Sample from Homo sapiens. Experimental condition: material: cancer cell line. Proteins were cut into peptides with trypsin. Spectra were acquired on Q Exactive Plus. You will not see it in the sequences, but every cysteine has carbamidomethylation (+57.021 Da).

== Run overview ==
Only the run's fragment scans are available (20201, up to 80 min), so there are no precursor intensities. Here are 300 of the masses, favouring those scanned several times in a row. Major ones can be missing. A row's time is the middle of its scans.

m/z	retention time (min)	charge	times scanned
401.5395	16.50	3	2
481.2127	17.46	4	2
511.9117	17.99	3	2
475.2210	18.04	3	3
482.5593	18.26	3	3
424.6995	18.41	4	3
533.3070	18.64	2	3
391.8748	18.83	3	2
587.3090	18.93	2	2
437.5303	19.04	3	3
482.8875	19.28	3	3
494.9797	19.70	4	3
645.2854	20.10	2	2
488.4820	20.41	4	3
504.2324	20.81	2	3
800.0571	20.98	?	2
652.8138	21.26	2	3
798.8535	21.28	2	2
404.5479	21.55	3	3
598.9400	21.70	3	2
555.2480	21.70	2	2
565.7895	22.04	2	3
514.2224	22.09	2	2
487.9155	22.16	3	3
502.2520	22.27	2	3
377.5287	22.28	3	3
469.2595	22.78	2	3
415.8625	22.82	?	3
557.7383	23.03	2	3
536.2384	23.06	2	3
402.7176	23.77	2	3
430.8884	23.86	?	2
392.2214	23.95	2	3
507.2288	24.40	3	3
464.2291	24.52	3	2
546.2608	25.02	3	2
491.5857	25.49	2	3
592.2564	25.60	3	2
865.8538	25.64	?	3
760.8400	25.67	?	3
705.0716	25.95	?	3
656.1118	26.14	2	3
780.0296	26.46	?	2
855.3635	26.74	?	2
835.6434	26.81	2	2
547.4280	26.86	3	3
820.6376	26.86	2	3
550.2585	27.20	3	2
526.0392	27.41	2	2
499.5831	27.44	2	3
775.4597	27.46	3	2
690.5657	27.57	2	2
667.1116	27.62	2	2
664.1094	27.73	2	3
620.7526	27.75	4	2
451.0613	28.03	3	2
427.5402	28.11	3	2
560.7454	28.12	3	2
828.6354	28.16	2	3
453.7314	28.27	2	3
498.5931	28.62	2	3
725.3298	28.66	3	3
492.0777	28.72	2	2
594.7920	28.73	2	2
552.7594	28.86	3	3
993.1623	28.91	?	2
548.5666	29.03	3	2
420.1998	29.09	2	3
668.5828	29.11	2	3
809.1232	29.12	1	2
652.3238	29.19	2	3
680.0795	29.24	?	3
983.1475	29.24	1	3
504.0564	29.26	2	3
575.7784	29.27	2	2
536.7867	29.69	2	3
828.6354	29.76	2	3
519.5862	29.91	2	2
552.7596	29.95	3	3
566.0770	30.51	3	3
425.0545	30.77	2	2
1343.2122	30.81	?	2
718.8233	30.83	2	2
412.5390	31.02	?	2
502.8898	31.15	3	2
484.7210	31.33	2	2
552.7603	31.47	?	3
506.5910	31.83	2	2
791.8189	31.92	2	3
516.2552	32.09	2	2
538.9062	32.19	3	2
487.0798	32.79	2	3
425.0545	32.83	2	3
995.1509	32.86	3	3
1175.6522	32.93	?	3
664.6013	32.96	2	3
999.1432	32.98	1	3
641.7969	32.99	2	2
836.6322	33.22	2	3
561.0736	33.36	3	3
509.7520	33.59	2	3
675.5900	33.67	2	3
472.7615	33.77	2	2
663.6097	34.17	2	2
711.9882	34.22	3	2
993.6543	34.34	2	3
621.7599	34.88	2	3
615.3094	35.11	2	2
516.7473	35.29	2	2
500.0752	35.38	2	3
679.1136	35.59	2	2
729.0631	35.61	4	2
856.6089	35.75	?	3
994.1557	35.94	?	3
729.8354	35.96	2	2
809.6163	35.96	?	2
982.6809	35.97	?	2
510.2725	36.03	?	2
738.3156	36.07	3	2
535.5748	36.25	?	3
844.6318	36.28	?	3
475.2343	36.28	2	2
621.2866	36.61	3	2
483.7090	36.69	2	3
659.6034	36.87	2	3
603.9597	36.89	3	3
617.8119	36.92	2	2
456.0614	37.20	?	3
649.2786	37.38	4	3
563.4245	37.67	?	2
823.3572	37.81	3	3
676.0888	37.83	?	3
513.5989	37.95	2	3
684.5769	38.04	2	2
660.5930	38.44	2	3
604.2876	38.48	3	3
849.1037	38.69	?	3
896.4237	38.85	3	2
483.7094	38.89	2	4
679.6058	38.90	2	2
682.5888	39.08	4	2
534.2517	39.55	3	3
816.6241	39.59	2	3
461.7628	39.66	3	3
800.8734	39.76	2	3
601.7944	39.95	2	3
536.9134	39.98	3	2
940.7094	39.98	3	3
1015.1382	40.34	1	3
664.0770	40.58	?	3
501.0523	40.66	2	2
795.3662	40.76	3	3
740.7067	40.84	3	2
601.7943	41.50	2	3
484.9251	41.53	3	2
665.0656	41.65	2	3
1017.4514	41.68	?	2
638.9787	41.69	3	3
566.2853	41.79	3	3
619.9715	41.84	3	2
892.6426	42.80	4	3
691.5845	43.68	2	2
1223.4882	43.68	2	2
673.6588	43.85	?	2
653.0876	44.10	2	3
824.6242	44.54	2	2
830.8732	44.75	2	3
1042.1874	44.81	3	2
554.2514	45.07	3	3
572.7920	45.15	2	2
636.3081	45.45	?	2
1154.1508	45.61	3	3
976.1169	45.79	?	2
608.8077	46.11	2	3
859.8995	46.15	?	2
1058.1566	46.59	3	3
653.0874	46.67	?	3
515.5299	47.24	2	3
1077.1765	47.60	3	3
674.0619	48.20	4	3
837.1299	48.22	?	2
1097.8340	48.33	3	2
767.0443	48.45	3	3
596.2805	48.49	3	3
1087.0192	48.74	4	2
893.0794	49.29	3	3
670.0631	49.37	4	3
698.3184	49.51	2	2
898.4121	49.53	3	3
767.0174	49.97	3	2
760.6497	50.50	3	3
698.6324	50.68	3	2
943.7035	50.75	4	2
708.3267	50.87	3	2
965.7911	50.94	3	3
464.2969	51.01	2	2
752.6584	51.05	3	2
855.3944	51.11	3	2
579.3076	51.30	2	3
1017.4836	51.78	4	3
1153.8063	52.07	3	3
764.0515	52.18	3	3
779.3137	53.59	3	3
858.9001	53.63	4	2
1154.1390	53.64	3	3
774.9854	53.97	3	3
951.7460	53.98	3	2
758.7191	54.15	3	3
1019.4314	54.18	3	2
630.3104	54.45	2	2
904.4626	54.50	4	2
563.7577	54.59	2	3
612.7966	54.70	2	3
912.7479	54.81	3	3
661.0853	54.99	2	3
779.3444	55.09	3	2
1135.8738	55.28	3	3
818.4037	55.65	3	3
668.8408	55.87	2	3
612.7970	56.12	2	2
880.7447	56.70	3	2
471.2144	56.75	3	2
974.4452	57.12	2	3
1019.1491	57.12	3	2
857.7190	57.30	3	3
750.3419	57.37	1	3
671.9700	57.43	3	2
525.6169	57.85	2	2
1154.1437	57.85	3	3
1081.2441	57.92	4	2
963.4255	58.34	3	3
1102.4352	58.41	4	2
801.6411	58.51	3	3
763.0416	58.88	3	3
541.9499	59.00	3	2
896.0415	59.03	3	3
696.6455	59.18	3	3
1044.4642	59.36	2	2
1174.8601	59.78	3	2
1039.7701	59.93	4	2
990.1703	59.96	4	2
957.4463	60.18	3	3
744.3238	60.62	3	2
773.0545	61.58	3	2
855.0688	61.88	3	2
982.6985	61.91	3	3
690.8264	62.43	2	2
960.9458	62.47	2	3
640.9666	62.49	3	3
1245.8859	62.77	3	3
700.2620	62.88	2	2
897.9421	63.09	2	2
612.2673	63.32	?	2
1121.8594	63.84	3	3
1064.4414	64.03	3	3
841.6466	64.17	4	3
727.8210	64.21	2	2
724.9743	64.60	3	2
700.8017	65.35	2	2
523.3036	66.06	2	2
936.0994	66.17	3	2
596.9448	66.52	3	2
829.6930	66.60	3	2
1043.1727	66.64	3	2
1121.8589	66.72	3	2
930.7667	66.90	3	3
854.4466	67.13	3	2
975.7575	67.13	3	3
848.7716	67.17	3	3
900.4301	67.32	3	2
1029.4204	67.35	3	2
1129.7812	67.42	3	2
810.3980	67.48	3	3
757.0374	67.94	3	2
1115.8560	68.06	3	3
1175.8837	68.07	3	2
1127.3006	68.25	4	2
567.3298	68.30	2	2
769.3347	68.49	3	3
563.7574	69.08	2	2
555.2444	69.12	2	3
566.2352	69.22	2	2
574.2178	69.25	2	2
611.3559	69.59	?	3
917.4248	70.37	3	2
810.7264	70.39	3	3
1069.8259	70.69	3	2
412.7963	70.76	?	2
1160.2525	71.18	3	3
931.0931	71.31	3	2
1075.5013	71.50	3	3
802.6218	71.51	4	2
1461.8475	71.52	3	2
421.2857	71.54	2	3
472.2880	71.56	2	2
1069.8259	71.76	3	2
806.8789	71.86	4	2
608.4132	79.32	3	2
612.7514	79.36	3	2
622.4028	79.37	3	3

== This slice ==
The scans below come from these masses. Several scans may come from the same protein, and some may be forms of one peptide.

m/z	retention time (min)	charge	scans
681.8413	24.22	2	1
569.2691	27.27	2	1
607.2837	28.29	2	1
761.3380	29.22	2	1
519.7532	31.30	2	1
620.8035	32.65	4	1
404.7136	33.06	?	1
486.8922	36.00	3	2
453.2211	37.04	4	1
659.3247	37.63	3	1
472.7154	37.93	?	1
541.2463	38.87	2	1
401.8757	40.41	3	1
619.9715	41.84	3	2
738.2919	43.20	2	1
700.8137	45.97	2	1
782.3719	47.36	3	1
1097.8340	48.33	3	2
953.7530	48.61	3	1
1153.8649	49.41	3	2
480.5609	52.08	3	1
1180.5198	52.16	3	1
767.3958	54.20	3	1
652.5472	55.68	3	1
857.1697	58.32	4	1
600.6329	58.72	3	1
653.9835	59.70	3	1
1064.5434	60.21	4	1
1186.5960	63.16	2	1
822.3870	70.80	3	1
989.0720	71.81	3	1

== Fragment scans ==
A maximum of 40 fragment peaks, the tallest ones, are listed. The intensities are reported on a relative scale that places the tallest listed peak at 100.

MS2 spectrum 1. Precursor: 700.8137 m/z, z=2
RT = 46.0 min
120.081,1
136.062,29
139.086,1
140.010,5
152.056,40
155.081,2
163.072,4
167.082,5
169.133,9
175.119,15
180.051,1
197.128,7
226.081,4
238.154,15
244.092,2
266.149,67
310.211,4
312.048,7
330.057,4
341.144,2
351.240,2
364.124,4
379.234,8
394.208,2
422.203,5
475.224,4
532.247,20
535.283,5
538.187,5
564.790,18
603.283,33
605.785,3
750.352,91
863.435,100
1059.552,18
Peak annotations: 120.081 (imm(F)); 169.133 (int(PV-CO)); 175.119 (y1+); 197.128 (int(PV)); 244.092 (b3-H3PO4+); 310.211 (int(PVI)); 341.144 (b4-H3PO4+); 364.124 (int(S(+79.97)PV)); 475.224 (y4+); 532.247 (y5+); 538.187 (b5+); 564.790 (y11-H3PO4++); 603.283 (y6+); 750.352 (y7+); 863.435 (y8+); 1059.552 (y10+)
First choice: SSS(+79.97)PVIFAGGQDR
Match probability: 0.95
Protein: Poly(rC)-binding protein 2 (PCBP2, Q15366)

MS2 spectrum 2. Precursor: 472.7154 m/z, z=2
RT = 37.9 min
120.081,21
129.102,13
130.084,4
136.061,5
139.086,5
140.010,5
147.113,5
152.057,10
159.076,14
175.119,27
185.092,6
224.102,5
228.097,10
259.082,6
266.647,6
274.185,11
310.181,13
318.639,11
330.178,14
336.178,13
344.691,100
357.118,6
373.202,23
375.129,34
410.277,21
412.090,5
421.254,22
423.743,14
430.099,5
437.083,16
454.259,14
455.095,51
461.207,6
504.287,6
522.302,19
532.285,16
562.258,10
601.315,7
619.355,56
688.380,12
Peak annotations: 120.081 (imm(F)); 159.076 (b2+); 175.119 (y1+); 228.097 (b3-H3PO4+); 274.185 (y2+); 310.181 (y5++); 344.691 (y6-H3PO4++); 373.202 (y7-H3PO4++); 421.254 (y3+); 504.287 (y4-H2O+); 522.302 (y4+); 619.355 (y5+); 688.380 (y6-H3PO4+)
First choice: TGS(+79.97)PTFVR
Match probability: 0.99
Protein: Histone lysine demethylase PHF8 (PHF8, Q9UPP1)

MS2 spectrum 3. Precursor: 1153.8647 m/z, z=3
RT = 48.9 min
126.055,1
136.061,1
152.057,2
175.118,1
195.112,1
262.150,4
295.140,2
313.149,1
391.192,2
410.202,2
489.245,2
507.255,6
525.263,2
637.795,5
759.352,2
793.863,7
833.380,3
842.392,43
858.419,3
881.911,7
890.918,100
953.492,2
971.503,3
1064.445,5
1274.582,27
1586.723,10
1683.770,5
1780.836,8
Peak annotations: 175.118 (y1+); 195.112 (int(PP)); 262.150 (y2+); 295.140 (int(PSQ-H2O)); 313.149 (int(PSQ)); 391.192 (y3+); 410.202 (int(PPSQ)); 507.255 (int(PPPSQ)); 525.263 (b6-H2O+); 637.795 (y11++); 759.352 (b8+); 793.863 (y14++); 833.380 (y15-H2O++); 842.392 (y15++); 858.419 (b9+); 881.911 (y16-H2O++); 890.918 (y16++); 953.492 (b10-H2O+); 971.503 (b10+); 1064.445 (y9+); 1274.582 (y11+); 1586.723 (y14+); 1683.770 (y15+); 1780.836 (y16+)
First choice: APVSSTESVIQSNT(+79.97)PTPPPSQPLNETAEEESR
Match probability: 0.65
Not ruled out: APVSSTESVIQS(+79.97)NTPTPPPSQPLNETAEEESR [0.20]; APVSSTESVIQSNTPT(+79.97)PPPSQPLNETAEEESR [0.05]
Protein: Echinoderm microtubule-associated protein-like 4 (EML4, Q9HC35)

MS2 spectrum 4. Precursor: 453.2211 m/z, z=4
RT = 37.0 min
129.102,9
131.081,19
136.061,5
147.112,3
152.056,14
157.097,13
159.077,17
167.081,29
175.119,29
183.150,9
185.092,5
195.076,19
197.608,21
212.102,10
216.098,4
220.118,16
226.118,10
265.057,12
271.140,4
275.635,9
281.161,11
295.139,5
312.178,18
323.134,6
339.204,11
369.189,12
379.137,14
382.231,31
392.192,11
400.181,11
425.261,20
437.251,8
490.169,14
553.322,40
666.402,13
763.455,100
Peak annotations: 131.081 (a2+); 157.097 (int(SP-CO)); 159.077 (b2+); 167.081 (int(SP-H2O)); 175.119 (y1+); 185.092 (int(SP)); 216.098 (int(SQ)); 226.118 (int(PQ)); 265.057 (int(PS(+79.97))); 312.178 (y2+); 339.204 (int(QPL)); 382.231 (y6++); 400.181 (int(QPSS)); 425.261 (y3+); 490.169 (int(PS(+79.97)PQ)); 553.322 (y4+); 666.402 (y5+); 763.455 (y6+)
First choice: ASPS(+79.97)PQPSSQPLQIHR
Match probability: 0.60
Not ruled out: AS(+79.97)PSPQPSSQPLQIHR [0.10]; ASPSPQPS(+79.97)SQPLQIHR [0.10]; ASPSPQPSS(+79.97)QPLQIHR [0.05]
Protein: Echinoderm microtubule-associated protein-like 4 (EML4, Q9HC35)

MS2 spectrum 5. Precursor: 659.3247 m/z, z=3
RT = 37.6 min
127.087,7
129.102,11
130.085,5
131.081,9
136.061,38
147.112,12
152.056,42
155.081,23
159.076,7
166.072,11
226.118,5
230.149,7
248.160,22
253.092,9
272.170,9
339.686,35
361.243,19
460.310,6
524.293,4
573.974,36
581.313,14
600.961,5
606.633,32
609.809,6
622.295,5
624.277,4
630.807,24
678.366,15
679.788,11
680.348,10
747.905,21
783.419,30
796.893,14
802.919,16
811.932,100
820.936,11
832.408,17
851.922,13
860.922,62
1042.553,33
Peak annotations: 127.087 (int(PG-CO)); 129.102 (y1-H2O+); 130.085 (y1-NH3+); 131.081 (a2+); 147.112 (y1+); 155.081 (int(PG)); 159.076 (b2+); 226.118 (int(PGA)); 230.149 (y2-H2O+); 248.160 (y2+); 361.243 (y3+); 460.310 (y4+); 606.633 (y17+++); 747.905 (y14-H3PO4++); 783.419 (y15-H3PO4++); 796.893 (y14++); 811.932 (y16-H3PO4++); 832.408 (y15++); 851.922 (y16-H2O++); 860.922 (y16++); 1042.553 (y9+)
First choice: GTPGAGGRLS(+79.97)PENNQVLTK
Match probability: 0.99
Protein: Transcription initiation factor TFIID subunit 12 (TAF12, Q16514)

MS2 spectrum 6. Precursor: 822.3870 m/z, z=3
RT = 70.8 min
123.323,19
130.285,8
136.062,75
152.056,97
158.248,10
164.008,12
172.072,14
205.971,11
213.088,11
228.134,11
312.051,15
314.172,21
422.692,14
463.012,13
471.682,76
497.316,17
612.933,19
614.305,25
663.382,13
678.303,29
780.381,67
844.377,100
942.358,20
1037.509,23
Peak annotations: nothing assigned
First choice: unknown

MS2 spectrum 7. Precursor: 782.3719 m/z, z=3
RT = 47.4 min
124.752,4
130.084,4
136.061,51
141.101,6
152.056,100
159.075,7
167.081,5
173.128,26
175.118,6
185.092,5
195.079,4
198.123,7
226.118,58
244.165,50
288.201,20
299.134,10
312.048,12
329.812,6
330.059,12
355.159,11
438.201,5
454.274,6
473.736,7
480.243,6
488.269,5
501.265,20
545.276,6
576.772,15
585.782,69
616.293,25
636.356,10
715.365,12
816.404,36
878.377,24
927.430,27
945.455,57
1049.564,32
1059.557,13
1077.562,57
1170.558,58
Peak annotations: 130.084 (y1-NH3+); 159.075 (b2+); 167.081 (int(PS-H2O)); 185.092 (int(PS)); 198.123 (int(PQ-CO)); 226.118 (int(PQ)); 244.165 (y2+); 299.134 (b4-H3PO4+); 355.159 (int(PQE)); 454.274 (int(RIPS)); 501.265 (y4+); 576.772 (y10-H2O++); 585.782 (y10++); 616.293 (y5+); 715.365 (y6+); 816.404 (y7+); 878.377 (b8+); 927.430 (y8-H2O+); 945.455 (y8+); 1077.562 (b11-H3PO4+); 1170.558 (y10+)
First choice: ASAS(+79.97)PDRIPSLPQETVDQEPK
Match probability: 0.95
Protein: Polycomb group protein ASXL1 (ASXL1, Q8IXJ9)

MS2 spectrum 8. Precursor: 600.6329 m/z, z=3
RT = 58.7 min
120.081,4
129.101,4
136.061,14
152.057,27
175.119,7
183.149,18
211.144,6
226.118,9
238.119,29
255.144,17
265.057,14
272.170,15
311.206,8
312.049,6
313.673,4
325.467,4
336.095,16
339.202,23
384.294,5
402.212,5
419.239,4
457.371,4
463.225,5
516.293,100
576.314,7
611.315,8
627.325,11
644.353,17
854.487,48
Peak annotations: 120.081 (imm(F)); 175.119 (y1+); 183.149 (int(PL-CO)); 211.144 (int(PL)); 226.118 (int(QP)); 238.119 (b3-H3PO4+); 255.144 (y2-NH3+); 265.057 (b2+); 272.170 (y2+); 336.095 (b3+); 339.202 (int(PLQ)); 402.212 (y3-NH3+); 419.239 (y3+); 463.225 (b6-H3PO4+); 516.293 (y4+); 576.314 (b7-H3PO4+); 627.325 (y5-NH3+); 644.353 (y5+); 854.487 (y7+)
First choice: S(+79.97)PAPGALGQSPLQPFPR
Match probability: 0.98
Protein: ETS translocation variant 4 (ETV4, P43268)

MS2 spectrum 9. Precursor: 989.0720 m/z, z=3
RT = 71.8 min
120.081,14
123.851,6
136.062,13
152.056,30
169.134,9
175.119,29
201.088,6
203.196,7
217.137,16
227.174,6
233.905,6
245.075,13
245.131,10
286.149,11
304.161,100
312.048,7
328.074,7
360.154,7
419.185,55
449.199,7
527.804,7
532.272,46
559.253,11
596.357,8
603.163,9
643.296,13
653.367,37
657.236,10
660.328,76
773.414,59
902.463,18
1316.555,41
Peak annotations: 120.081 (imm(F)); 175.119 (y1+); 201.088 (int(AE)); 217.137 (a2+); 245.075 (int(ED)); 245.131 (b2+); 286.149 (y2-H2O+); 304.161 (y2+); 419.185 (y3+); 532.272 (y4+); 643.296 (y5-NH3+); 660.328 (y5+); 773.414 (y6+); 902.463 (y7+); 1316.555 (y11-H3PO4+)
First choice: LMAEQVMEDEFDLDS(+79.97)DDELQIDER
Match probability: 0.90
Protein: Histone lysine demethylase PHF8 (PHF8, Q9UPP1)

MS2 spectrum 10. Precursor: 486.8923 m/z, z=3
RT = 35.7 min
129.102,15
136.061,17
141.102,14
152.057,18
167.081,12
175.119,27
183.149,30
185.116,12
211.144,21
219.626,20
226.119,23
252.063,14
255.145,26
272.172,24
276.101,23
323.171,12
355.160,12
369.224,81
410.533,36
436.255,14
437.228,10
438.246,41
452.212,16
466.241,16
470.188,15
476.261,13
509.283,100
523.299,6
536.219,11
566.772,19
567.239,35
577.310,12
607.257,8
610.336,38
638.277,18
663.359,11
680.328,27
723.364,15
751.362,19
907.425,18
Peak annotations: 175.119 (y1+); 183.149 (a2+); 185.116 (y3++); 211.144 (b2+); 219.626 (y4-H3PO4++); 226.119 (int(PQ)); 255.145 (y2-NH3+); 272.172 (y2+); 323.171 (int(PPQ)); 355.160 (int(PQE)); 369.224 (y3+); 436.255 (b4+); 438.246 (y4-H3PO4+); 452.212 (int(PPQE)); 470.188 (int(PQED)); 509.283 (y5-H3PO4+); 536.219 (y4+); 567.239 (y10-H2O++); 607.257 (y5+); 610.336 (y6-H3PO4+); 638.277 (int(PPQEDA)); 680.328 (b6+); 723.364 (a7+); 751.362 (b7+)
First choice: LPPQEDATAS(+79.97)PPR
Match probability: 0.99
Protein: Serine/arginine repetitive matrix protein 2 (SRRM2, Q9UQ35)

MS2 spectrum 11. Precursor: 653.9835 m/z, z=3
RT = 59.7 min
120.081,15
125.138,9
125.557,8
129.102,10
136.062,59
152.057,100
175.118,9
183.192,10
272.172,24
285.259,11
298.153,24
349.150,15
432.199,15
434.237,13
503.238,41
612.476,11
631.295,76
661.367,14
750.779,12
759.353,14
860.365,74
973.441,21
Peak annotations: 175.118 (y1+); 272.172 (y2+); 432.199 (y3+); 503.238 (y4+); 631.295 (y5+); 860.365 (y7+); 973.441 (y8+)
First choice: QASPLIS(+79.97)PLLNDQACPR
Match probability: 0.55
Not ruled out: QAS(+79.97)PLISPLLNDQACPR [0.35]
Protein: FERM, ARHGEF and pleckstrin domain-containing protein 1 (FARP1, Q9Y4F1)

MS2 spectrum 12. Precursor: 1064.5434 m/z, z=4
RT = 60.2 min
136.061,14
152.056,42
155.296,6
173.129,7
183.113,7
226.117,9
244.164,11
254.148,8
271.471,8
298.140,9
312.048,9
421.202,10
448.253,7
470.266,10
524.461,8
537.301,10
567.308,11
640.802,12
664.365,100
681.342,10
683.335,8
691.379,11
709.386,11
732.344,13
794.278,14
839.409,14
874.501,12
Peak annotations: 226.117 (int(QP)); 244.164 (y2+); 470.266 (y4+); 537.301 (int(PAPTVA)); 567.308 (y5+); 640.802 (b11++); 664.365 (y6+); 732.344 (b13-NH3++); 839.409 (b15-NH3++); 874.501 (y8+)
First choice: EVEQPRPQDSNLSLTVPAPTVAATPQLVTSSS(+79.97)PLPPPEPK
Match probability: 0.25
Not ruled out: EVEQPRPQDSNLSLTVPAPTVAAT(+79.97)PQLVTSSSPLPPPEPK [0.10]; EVEQPRPQDSNLSLTVPAPTVAATPQLVTSS(+79.97)SPLPPPEPK [0.05]; something unlisted [0.60]
Protein: Histone lysine demethylase PHF8 (PHF8, Q9UPP1), if the peptide is right

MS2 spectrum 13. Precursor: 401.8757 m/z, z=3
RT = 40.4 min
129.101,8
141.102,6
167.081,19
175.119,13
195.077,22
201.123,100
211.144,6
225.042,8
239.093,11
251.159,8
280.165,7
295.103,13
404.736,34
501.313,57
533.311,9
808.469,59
Peak annotations: nothing assigned
First choice: not identified

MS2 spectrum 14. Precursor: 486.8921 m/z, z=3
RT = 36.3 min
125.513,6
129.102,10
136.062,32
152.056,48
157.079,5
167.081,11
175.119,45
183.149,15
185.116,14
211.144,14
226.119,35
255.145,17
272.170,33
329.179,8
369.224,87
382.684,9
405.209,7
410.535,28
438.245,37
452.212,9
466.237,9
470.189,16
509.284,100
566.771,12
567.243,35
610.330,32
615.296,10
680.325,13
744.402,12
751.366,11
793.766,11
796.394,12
Same precursor as scan 10. The peaks in common include scan 10's b2+, b6+, b7+, y1+, y2+, y3+ and y3++.
Peak annotations: 175.119 (y1+); 183.149 (a2+); 185.116 (y3++); 211.144 (b2+); 226.119 (int(PQ)); 255.145 (y2-NH3+); 272.170 (y2+); 369.224 (y3+); 438.245 (y4-H3PO4+); 452.212 (int(PPQE)); 470.189 (int(PQED)); 509.284 (y5-H3PO4+); 567.243 (int(PPQED)); 610.330 (y6-H3PO4+); 680.325 (b6+); 751.366 (b7+); 796.394 (y8-H3PO4+)
First choice: LPPQEDATAS(+79.97)PPR
Match probability: 0.99
Protein: Serine/arginine repetitive matrix protein 2 (SRRM2, Q9UQ35)

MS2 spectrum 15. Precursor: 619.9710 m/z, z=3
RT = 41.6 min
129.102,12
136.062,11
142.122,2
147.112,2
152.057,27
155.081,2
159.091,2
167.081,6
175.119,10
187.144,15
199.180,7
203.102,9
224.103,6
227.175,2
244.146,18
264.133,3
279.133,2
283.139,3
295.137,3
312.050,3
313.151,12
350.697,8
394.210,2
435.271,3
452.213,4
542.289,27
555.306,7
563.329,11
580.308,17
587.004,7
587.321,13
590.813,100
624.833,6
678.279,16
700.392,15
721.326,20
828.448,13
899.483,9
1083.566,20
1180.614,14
Peak annotations: 155.081 (int(PG)); 175.119 (y1+); 313.151 (b3-H3PO4+); 350.697 (y5++); 435.271 (y3+); 542.289 (y10++); 563.329 (y4+); 580.308 (b6-H3PO4+); 590.813 (y11++); 678.279 (b6+); 700.392 (y5+); 828.448 (y7+); 899.483 (y8+); 1083.566 (y10+); 1180.614 (y11+)
First choice: KDS(+79.97)PGIPPSAGAHQLFR
Match probability: 0.99
Protein: Ribosomal protein S6 kinase alpha-1 (RPS6KA1, Q15418)

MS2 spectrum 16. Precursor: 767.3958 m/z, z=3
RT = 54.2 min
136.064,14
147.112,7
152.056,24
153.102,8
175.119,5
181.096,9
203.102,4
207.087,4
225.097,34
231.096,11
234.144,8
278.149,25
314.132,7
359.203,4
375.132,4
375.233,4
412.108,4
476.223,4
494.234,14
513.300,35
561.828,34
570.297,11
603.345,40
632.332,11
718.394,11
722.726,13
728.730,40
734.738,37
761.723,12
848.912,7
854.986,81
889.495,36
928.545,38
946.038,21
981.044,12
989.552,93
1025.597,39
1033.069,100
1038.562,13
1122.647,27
Peak annotations: 175.119 (y1+); 207.087 (b2-H2O+); 225.097 (b2+); 375.233 (y3+); 494.234 (b5-H3PO4+); 632.332 (y6+); 734.738 (p-H3PO4+++); 761.723 (p-NH3+++); 854.986 (y16++); 889.495 (y17-H3PO4++); 946.038 (y18-H3PO4++); 989.552 (y19-H3PO4++); 1033.069 (y20-H3PO4++)
First choice: HSSIS(+79.97)PVRLPLNSSLGAELSR
Match probability: 0.90
Protein: Cyclin-dependent kinase 12 (CDK12, Q9NYV4)

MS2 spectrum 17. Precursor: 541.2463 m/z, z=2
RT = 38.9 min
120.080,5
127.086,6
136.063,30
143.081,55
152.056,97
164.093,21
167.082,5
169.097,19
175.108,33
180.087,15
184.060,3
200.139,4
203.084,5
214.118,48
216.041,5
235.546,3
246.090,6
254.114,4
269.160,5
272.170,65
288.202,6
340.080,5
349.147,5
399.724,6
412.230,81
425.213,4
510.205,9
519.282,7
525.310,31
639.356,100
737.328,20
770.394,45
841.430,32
Peak annotations: 143.081 (b2+); 203.084 (int(AM)); 214.118 (b3+); 246.090 (int(MN)); 272.170 (y2+); 412.230 (y4-H3PO4+); 510.205 (y4+); 525.310 (y5-H3PO4+); 639.356 (y6-H3PO4+); 737.328 (y6+); 770.394 (y7-H3PO4+); 841.430 (y8-H3PO4+)
First choice: AAAMNLAS(+79.97)PR
Match probability: 0.99
Protein: Serine/arginine repetitive matrix protein 2 (SRRM2, Q9UQ35)

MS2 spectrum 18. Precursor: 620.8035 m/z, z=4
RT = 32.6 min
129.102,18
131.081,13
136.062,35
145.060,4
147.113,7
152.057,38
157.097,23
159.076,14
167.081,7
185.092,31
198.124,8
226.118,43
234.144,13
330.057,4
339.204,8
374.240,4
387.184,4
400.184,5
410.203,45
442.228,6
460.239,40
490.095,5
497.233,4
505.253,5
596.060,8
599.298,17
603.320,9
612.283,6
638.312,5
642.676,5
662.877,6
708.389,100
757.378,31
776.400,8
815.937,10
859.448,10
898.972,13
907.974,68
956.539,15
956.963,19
Peak annotations: 129.102 (y1-H2O+); 131.081 (a2+); 147.113 (y1+); 157.097 (int(SP-CO)); 159.076 (b2+); 167.081 (int(SP-H2O)); 185.092 (int(SP)); 198.124 (int(PQ-CO)); 226.118 (int(PQ)); 234.144 (y2+); 339.204 (int(QPL)); 400.184 (int(QPSS)); 410.203 (int(PSPQ)); 442.228 (y4-H2O+); 460.239 (y4+); 497.233 (int(PQPSS)); 505.253 (y12+++); 603.320 (y10-H3PO4++); 638.312 (y16+++); 708.389 (y12-H3PO4++); 757.378 (y12++); 815.937 (y14-H3PO4++); 859.448 (y15-H3PO4++); 907.974 (y16-H3PO4++); 956.963 (y16++)
First choice: ASPSPQPSSQPLQIHRQT(+79.97)PESK
Match probability: 0.90
Protein: Echinoderm microtubule-associated protein-like 4 (EML4, Q9HC35)

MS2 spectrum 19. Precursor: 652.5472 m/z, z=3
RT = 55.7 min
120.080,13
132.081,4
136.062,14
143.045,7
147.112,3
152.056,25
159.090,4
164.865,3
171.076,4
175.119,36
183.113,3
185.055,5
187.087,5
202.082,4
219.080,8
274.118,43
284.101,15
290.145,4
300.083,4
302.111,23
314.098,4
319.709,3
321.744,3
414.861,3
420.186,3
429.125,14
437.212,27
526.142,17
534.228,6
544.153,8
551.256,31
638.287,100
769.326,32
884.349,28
Peak annotations: 120.080 (imm(F)); 159.090 (imm(W)); 175.119 (y1+); 202.082 (int(SN)); 219.080 (int(MS)); 274.118 (a2+); 284.101 (b2-H2O+); 290.145 (y2+); 302.111 (b2+); 420.186 (y3-NH3+); 437.212 (y3+); 534.228 (y4-NH3+); 551.256 (y4+); 638.287 (y5+); 769.326 (y6+); 884.349 (y7+)
First choice: DWEDDS(+79.97)DEDMSNFDR
Match probability: 0.99
Protein: Prostaglandin E synthase 3 (PTGES3, Q15185)

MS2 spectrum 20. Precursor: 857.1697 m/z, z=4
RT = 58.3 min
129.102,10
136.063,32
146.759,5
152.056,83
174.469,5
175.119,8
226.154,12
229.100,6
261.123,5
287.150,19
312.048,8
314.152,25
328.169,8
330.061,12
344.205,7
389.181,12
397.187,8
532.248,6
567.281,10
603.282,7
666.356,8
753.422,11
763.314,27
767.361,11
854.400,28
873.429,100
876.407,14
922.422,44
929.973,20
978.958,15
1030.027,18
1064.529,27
Peak annotations: 175.119 (y1+); 226.154 (int(PK)); 229.100 (int(PM)); 287.150 (a2+); 328.169 (int(PMV)); 397.187 (b3-NH3+); 567.281 (y5+); 767.361 (y7+); 854.400 (y8+); 873.429 (y18-H3PO4++); 922.422 (y18++); 929.973 (y19-H3PO4++); 978.958 (y19++); 1030.027 (y21-H3PO4++); 1064.529 (y10+)
First choice: QWVESSPKPMVSLLGSGRPTGS(+79.97)PLSAEFSGTR
Match probability: 0.70
Not ruled out: QWVESSPKPMVSLLGS(+79.97)GRPTGSPLSAEFSGTR [0.10]; QWVESSPKPMVSLLGSGRPT(+79.97)GSPLSAEFSGTR [0.10]
Protein: Tensin-3 (TNS3, Q68CZ2)

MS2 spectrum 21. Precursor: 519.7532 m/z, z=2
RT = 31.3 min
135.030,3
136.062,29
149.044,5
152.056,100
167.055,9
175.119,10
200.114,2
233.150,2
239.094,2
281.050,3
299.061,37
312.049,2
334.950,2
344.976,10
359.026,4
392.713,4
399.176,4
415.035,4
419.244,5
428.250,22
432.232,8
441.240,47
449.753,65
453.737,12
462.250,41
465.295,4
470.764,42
Peak annotations: nothing assigned
First choice: no reliable match

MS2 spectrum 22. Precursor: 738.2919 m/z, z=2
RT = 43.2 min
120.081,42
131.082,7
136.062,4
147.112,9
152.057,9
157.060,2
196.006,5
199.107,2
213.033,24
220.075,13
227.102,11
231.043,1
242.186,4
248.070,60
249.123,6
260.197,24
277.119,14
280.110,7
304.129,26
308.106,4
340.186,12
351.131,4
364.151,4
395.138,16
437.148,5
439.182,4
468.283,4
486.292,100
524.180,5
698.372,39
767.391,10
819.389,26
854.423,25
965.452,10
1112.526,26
Peak annotations: 120.081 (imm(F)); 147.112 (y1+); 199.107 (int(PE-CO)); 220.075 (a2+); 227.102 (int(PE)); 242.186 (y2-H2O+); 248.070 (b2+); 249.123 (int(FE-CO)); 260.197 (y2+); 277.119 (int(FE)); 280.110 (int(CF-CO)); 308.106 (int(CF)); 340.186 (int(PEL)); 364.151 (int(FES)); 395.138 (b3+); 437.148 (int(CFE)); 439.182 (int(PDPE)); 468.283 (y4-H2O+); 486.292 (y4+); 524.180 (b4+); 698.372 (y6+); 767.391 (y7-H3PO4+); 854.423 (y8-H3PO4+)
First choice: SCFESS(+79.97)PDPELK
Match probability: 0.90
Not ruled out: SCFES(+79.97)SPDPELK [0.10]
Protein: Serine/arginine repetitive matrix protein 2 (SRRM2, Q9UQ35)

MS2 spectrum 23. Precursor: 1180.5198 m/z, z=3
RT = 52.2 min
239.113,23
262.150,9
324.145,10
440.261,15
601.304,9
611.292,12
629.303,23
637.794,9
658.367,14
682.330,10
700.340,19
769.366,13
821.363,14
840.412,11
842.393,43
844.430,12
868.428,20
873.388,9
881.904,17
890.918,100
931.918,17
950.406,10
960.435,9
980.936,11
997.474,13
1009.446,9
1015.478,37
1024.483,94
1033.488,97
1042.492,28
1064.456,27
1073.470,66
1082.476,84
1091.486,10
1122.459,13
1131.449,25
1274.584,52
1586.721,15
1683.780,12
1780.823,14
Peak annotations: 262.150 (y2+); 637.794 (y11++); 821.363 (y7+); 840.412 (b9-H3PO4+); 842.393 (y15++); 890.918 (y16++); 950.406 (y8+); 1064.456 (y9+); 1274.584 (y11+); 1586.721 (y14+); 1683.780 (y15+); 1780.823 (y16+)
First choice: APVS(+79.97)STESVIQSNT(+79.97)PTPPPSQPLNETAEEESR
Match probability: 0.15
Not ruled out: APVSS(+79.97)TESVIQSNT(+79.97)PTPPPSQPLNETAEEESR [0.15]; APVSSTES(+79.97)VIQSNT(+79.97)PTPPPSQPLNETAEEESR [0.10]; APVSST(+79.97)ESVIQSNT(+79.97)PTPPPSQPLNETAEEESR [0.05]; something unlisted [0.55]
Protein: Echinoderm microtubule-associated protein-like 4 (EML4, Q9HC35), if the peptide is right

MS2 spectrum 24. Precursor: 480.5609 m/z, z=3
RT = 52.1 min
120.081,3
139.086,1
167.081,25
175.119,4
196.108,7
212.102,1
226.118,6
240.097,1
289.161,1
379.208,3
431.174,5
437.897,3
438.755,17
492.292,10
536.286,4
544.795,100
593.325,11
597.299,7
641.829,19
Peak annotations: 120.081 (imm(F)); 175.119 (y1+); 379.208 (y3+); 438.755 (y7++); 492.292 (y4+); 536.286 (y9-NH3++); 544.795 (y9++); 593.325 (y10++); 597.299 (int(PDRID))
First choice: SS(+79.97)PPDRIDIFGR
Match probability: 0.85
Not ruled out: S(+79.97)SPPDRIDIFGR [0.15]
Protein: Arginine and glutamate-rich protein 1 (ARGLU1, Q9NWB6)

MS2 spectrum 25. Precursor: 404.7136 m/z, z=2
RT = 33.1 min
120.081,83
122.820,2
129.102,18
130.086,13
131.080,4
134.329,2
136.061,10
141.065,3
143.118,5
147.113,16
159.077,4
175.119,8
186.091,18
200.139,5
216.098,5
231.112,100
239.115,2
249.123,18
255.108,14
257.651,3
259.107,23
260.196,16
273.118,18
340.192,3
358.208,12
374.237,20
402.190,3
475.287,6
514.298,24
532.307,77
Peak annotations: 120.081 (imm(F)); 129.102 (y1-H2O+); 130.086 (y1-NH3+); 131.080 (int(GT-CO)); 141.065 (int(GT-H2O)); 147.113 (y1+); 159.077 (int(GT)); 216.098 (int(TN)); 249.123 (a2+); 255.108 (int(GTN-H2O)); 257.651 (y5-H2O++); 259.107 (b2-H2O+); 260.196 (y2+); 273.118 (int(GTN)); 340.192 (y6++); 374.237 (y3+); 475.287 (y4+); 514.298 (y5-H2O+); 532.307 (y5+)
First choice: EFGTNIK
Match probability: 0.98
Protein: Endoplasmin (HSP90B1, P14625) (or a close relative)

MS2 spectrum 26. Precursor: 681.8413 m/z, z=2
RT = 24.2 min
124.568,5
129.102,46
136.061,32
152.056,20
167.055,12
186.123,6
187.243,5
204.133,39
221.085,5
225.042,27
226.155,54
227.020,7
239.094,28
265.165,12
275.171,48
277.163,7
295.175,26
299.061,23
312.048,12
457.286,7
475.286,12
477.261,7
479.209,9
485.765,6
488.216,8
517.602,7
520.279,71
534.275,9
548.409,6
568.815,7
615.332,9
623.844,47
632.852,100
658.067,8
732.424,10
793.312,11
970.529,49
Peak annotations: 129.102 (y1-H2O+); 186.123 (y2-H2O+); 204.133 (y2+); 226.155 (b2+); 275.171 (y3+); 295.175 (b3-H3PO4+); 475.286 (y5+); 477.261 (y10-NH3++); 479.209 (b9-H2O++); 485.765 (y10++); 488.216 (b9++); 520.279 (y11-H3PO4++); 632.852 (p-H3PO4++); 732.424 (y8+); 970.529 (y10+)
First choice: KPS(+79.97)HTSAVSIAGK
Match probability: 0.98
Protein: Echinoderm microtubule-associated protein-like 4 (EML4, Q9HC35)

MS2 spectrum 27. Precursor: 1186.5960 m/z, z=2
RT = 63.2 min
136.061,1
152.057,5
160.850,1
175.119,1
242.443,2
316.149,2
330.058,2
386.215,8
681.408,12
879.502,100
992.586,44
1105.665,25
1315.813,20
Peak annotations: 175.119 (y1+); 316.149 (int(SLD)); 386.215 (y4+); 681.408 (y7+); 879.502 (y9+); 992.586 (y10+); 1105.665 (y11+); 1315.813 (y13+)
First choice: ASLDSAGGSGSS(+79.97)PILLPTPVVGGPR
Match probability: 0.50
Not ruled out: ASLDSAGGS(+79.97)GSSPILLPTPVVGGPR [0.10]; ASLDS(+79.97)AGGSGSSPILLPTPVVGGPR [0.10]; AS(+79.97)LDSAGGSGSSPILLPTPVVGGPR [0.10]; something unlisted [0.20]
Protein: Rhotekin (RTKN, Q9BST9), if the peptide is right

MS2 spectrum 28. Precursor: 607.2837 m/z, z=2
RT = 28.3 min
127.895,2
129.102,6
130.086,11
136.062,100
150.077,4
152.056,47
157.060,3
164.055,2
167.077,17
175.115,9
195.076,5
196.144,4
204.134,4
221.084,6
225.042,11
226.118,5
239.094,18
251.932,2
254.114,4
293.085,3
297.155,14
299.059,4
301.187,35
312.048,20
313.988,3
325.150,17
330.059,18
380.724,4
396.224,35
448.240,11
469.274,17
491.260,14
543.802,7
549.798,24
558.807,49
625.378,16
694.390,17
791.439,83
Peak annotations: 129.102 (y1-H2O+); 130.086 (y1-NH3+); 157.060 (b2-H3PO4+); 204.134 (y2+); 226.118 (int(APG)); 254.114 (b3-H3PO4+); 297.155 (int(QPA)); 301.187 (y3+); 325.150 (b4-H3PO4+); 396.224 (y8++); 469.274 (y5+); 491.260 (int(PAPPQ)); 694.390 (y7+); 791.439 (y8+)
First choice: SS(+79.97)PAPPQPAPGK
Match probability: 0.80
Not ruled out: S(+79.97)SPAPPQPAPGK [0.15]
Protein: Cyclin-dependent kinase 12 (CDK12, Q9NYV4)

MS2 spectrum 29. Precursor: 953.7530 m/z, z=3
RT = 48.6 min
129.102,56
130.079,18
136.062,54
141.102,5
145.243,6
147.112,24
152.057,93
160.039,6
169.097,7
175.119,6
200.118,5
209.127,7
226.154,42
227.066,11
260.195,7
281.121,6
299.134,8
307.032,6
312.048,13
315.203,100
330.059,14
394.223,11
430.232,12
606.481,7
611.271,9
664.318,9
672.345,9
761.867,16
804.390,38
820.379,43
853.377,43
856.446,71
Peak annotations: 129.102 (y1-H2O+); 141.102 (int(PA-CO)); 147.112 (y1+); 169.097 (int(PA)); 209.127 (b2-NH3+); 226.154 (b2+); 281.121 (int(PSN-H2O)); 299.134 (int(PSN)); 315.203 (y3+); 394.223 (b3-H2O+); 430.232 (y4+); 611.271 (y11++); 672.345 (y6+); 820.379 (b6+); 856.446 (y8+)
First choice: KPWTCFPKPSNS(+79.97)QPTS(+79.97)PSLEDPAK
Match probability: 0.35
Not ruled out: KPWTCFPKPSNSQPT(+79.97)S(+79.97)PSLEDPAK [0.25]; KPWTCFPKPS(+79.97)NSQPTS(+79.97)PSLEDPAK [0.10]; KPWTCFPKPSNS(+79.97)QPT(+79.97)SPSLEDPAK [0.05]; something unlisted [0.25]
Protein: Cingulin-like protein 1 (CGNL1, Q0VF96), if the peptide is right

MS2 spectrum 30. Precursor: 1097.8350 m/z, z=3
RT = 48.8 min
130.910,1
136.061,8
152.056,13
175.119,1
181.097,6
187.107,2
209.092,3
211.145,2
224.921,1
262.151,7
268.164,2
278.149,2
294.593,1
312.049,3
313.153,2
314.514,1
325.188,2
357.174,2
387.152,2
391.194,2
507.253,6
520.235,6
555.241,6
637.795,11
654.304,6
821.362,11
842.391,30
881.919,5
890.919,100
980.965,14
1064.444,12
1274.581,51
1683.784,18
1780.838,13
Peak annotations: 175.119 (y1+); 187.107 (b2+); 211.145 (int(PL)); 262.151 (y2+); 325.188 (int(PLN)); 357.174 (b4-H2O+); 391.194 (y3+); 507.253 (int(PPPSQ)); 520.235 (y4+); 637.795 (y11++); 821.362 (y7+); 842.391 (y15++); 881.919 (y16-H2O++); 890.919 (y16++); 980.965 (y18-H3PO4++); 1064.444 (y9+); 1274.581 (y11+); 1683.784 (y15+); 1780.838 (y16+)
First choice: VSSTESVIQSNTPT(+79.97)PPPSQPLNETAEEESR
Match probability: 0.35
Not ruled out: VSSTESVIQSNT(+79.97)PTPPPSQPLNETAEEESR [0.20]; VSSTES(+79.97)VIQSNTPTPPPSQPLNETAEEESR [0.15]; VSS(+79.97)TESVIQSNTPTPPPSQPLNETAEEESR [0.10]; something unlisted [0.20]
Protein: Echinoderm microtubule-associated protein-like 4 (EML4, Q9HC35), if the peptide is right

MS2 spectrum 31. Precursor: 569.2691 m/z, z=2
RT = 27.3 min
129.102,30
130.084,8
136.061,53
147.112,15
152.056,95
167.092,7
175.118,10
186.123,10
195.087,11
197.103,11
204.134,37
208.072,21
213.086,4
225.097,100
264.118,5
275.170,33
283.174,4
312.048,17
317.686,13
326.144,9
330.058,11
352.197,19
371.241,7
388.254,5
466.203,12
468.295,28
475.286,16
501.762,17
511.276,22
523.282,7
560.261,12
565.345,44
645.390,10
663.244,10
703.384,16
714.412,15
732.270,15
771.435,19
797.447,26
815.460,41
Against scan 26, this peptide measures about 225.14 Da lighter. Shared peaks include scan 26's y2+, y3+ and y5+.
Peak annotations: 129.102 (y1-H2O+); 130.084 (y1-NH3+); 147.112 (y1+); 186.123 (y2-H2O+); 197.103 (a2+); 204.134 (y2+); 225.097 (b2+); 275.170 (y3+); 326.144 (b3+); 388.254 (y4+); 466.203 (b5-H3PO4+); 475.286 (y5+); 560.261 (p-H2O++); 645.390 (y7+); 663.244 (b6+); 714.412 (y8-H3PO4+); 732.270 (b7-H2O+); 815.460 (y9-H3PO4+)
First choice: SHTS(+79.97)AVSIAGK
Match probability: 0.99
Protein: Echinoderm microtubule-associated protein-like 4 (EML4, Q9HC35)

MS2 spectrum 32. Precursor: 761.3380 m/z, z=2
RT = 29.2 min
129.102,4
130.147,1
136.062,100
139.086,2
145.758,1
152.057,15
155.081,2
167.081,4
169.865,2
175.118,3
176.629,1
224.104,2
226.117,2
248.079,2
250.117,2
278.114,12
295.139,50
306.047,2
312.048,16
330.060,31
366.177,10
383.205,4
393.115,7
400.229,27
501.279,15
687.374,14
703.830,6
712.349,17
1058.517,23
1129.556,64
Peak annotations: 167.081 (b2-H3PO4+); 175.118 (y1+); 226.117 (int(PQ)); 295.139 (b3-H3PO4+); 366.177 (b4-H3PO4+); 383.205 (y3-NH3+); 393.115 (b3+); 400.229 (y3+); 501.279 (y4+); 687.374 (y6+); 712.349 (p-H3PO4++); 1058.517 (y9+); 1129.556 (y10+)
First choice: S(+79.97)PQANEQSVTPQR
Match probability: 0.99
Protein: Serine/arginine repetitive matrix protein 2 (SRRM2, Q9UQ35)

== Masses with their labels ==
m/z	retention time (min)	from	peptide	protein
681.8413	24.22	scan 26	KPS(+79.97)HTSAVSIAGK	EML4
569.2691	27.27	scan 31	SHTS(+79.97)AVSIAGK	EML4
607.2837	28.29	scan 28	SS(+79.97)PAPPQPAPGK (site uncertain)	CDK12
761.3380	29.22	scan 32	S(+79.97)PQANEQSVTPQR	SRRM2
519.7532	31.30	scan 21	unassigned	-
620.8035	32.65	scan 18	ASPSPQPSSQPLQIHRQT(+79.97)PESK	EML4
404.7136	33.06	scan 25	EFGTNIK	HSP90B1 (or a close relative)
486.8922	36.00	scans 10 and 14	LPPQEDATAS(+79.97)PPR	SRRM2
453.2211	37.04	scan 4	ASPS(+79.97)PQPSSQPLQIHR (site uncertain)	EML4
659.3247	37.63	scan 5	GTPGAGGRLS(+79.97)PENNQVLTK	TAF12
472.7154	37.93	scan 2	TGS(+79.97)PTFVR	PHF8
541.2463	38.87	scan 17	AAAMNLAS(+79.97)PR	SRRM2
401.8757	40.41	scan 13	unassigned	-
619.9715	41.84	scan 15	KDS(+79.97)PGIPPSAGAHQLFR	RPS6KA1
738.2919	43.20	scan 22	SCFESS(+79.97)PDPELK (site uncertain)	SRRM2
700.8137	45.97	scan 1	SSS(+79.97)PVIFAGGQDR	PCBP2
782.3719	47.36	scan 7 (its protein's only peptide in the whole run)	ASAS(+79.97)PDRIPSLPQETVDQEPK	ASXL1 (rests on one peptide)
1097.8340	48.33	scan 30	VSSTESVIQSNTPT(+79.97)PPPSQPLNETAEEESR (only a guess)	EML4, if the peptide is right
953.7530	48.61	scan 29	KPWTCFPKPSNS(+79.97)QPTS(+79.97)PSLEDPAK (only a guess)	CGNL1, if the peptide is right
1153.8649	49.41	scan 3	APVSSTESVIQSNT(+79.97)PTPPPSQPLNETAEEESR (site uncertain)	EML4
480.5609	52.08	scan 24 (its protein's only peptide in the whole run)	SS(+79.97)PPDRIDIFGR (site uncertain)	ARGLU1 (rests on one peptide)
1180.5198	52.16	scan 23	APVS(+79.97)STESVIQSNT(+79.97)PTPPPSQPLNETAEEESR (only a guess)	EML4, if the peptide is right
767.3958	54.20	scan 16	HSSIS(+79.97)PVRLPLNSSLGAELSR	CDK12
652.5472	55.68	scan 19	DWEDDS(+79.97)DEDMSNFDR	PTGES3
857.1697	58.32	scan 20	QWVESSPKPMVSLLGSGRPTGS(+79.97)PLSAEFSGTR (site uncertain)	TNS3
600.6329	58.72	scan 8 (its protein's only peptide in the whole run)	S(+79.97)PAPGALGQSPLQPFPR	ETV4 (rests on one peptide)
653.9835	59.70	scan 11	QASPLIS(+79.97)PLLNDQACPR (site uncertain)	FARP1
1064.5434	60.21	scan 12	EVEQPRPQDSNLSLTVPAPTVAATPQLVTSSS(+79.97)PLPPPEPK (only a guess)	PHF8, if the peptide is right
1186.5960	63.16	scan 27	ASLDSAGGSGSS(+79.97)PILLPTPVVGGPR (only a guess)	RTKN, if the peptide is right
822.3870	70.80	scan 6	unassigned	-
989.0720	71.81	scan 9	LMAEQVMEDEFDLDS(+79.97)DDELQIDER	PHF8

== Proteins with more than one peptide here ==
- Scans 2 and 9: 2 peptides of Histone lysine demethylase PHF8 (PHF8, Q9UPP1). These scans cover residues 118-125 and 637-660 of its 1060 residues. Scan 12 may belong here too.
- Scans 3, 4, 18, 26 and 31: 5 peptides of Echinoderm microtubule-associated protein-like 4 (EML4, Q9HC35). These scans cover residues 92-104, 143-164 and 884-915 of its 981 residues. Scans 23 and 30 may belong here too.
- Scans 10, 14, 17, 22 and 32: 4 peptides of Serine/arginine repetitive matrix protein 2 (SRRM2, Q9UQ35). These scans cover residues 857-869, 871-882, 1170-1182 and 2265-2274 of its 2752 residues.
- Scans 16 and 28: 2 peptides of Cyclin-dependent kinase 12 (CDK12, Q9NYV4). These scans cover residues 381-401 and 1082-1093 of its 1490 residues.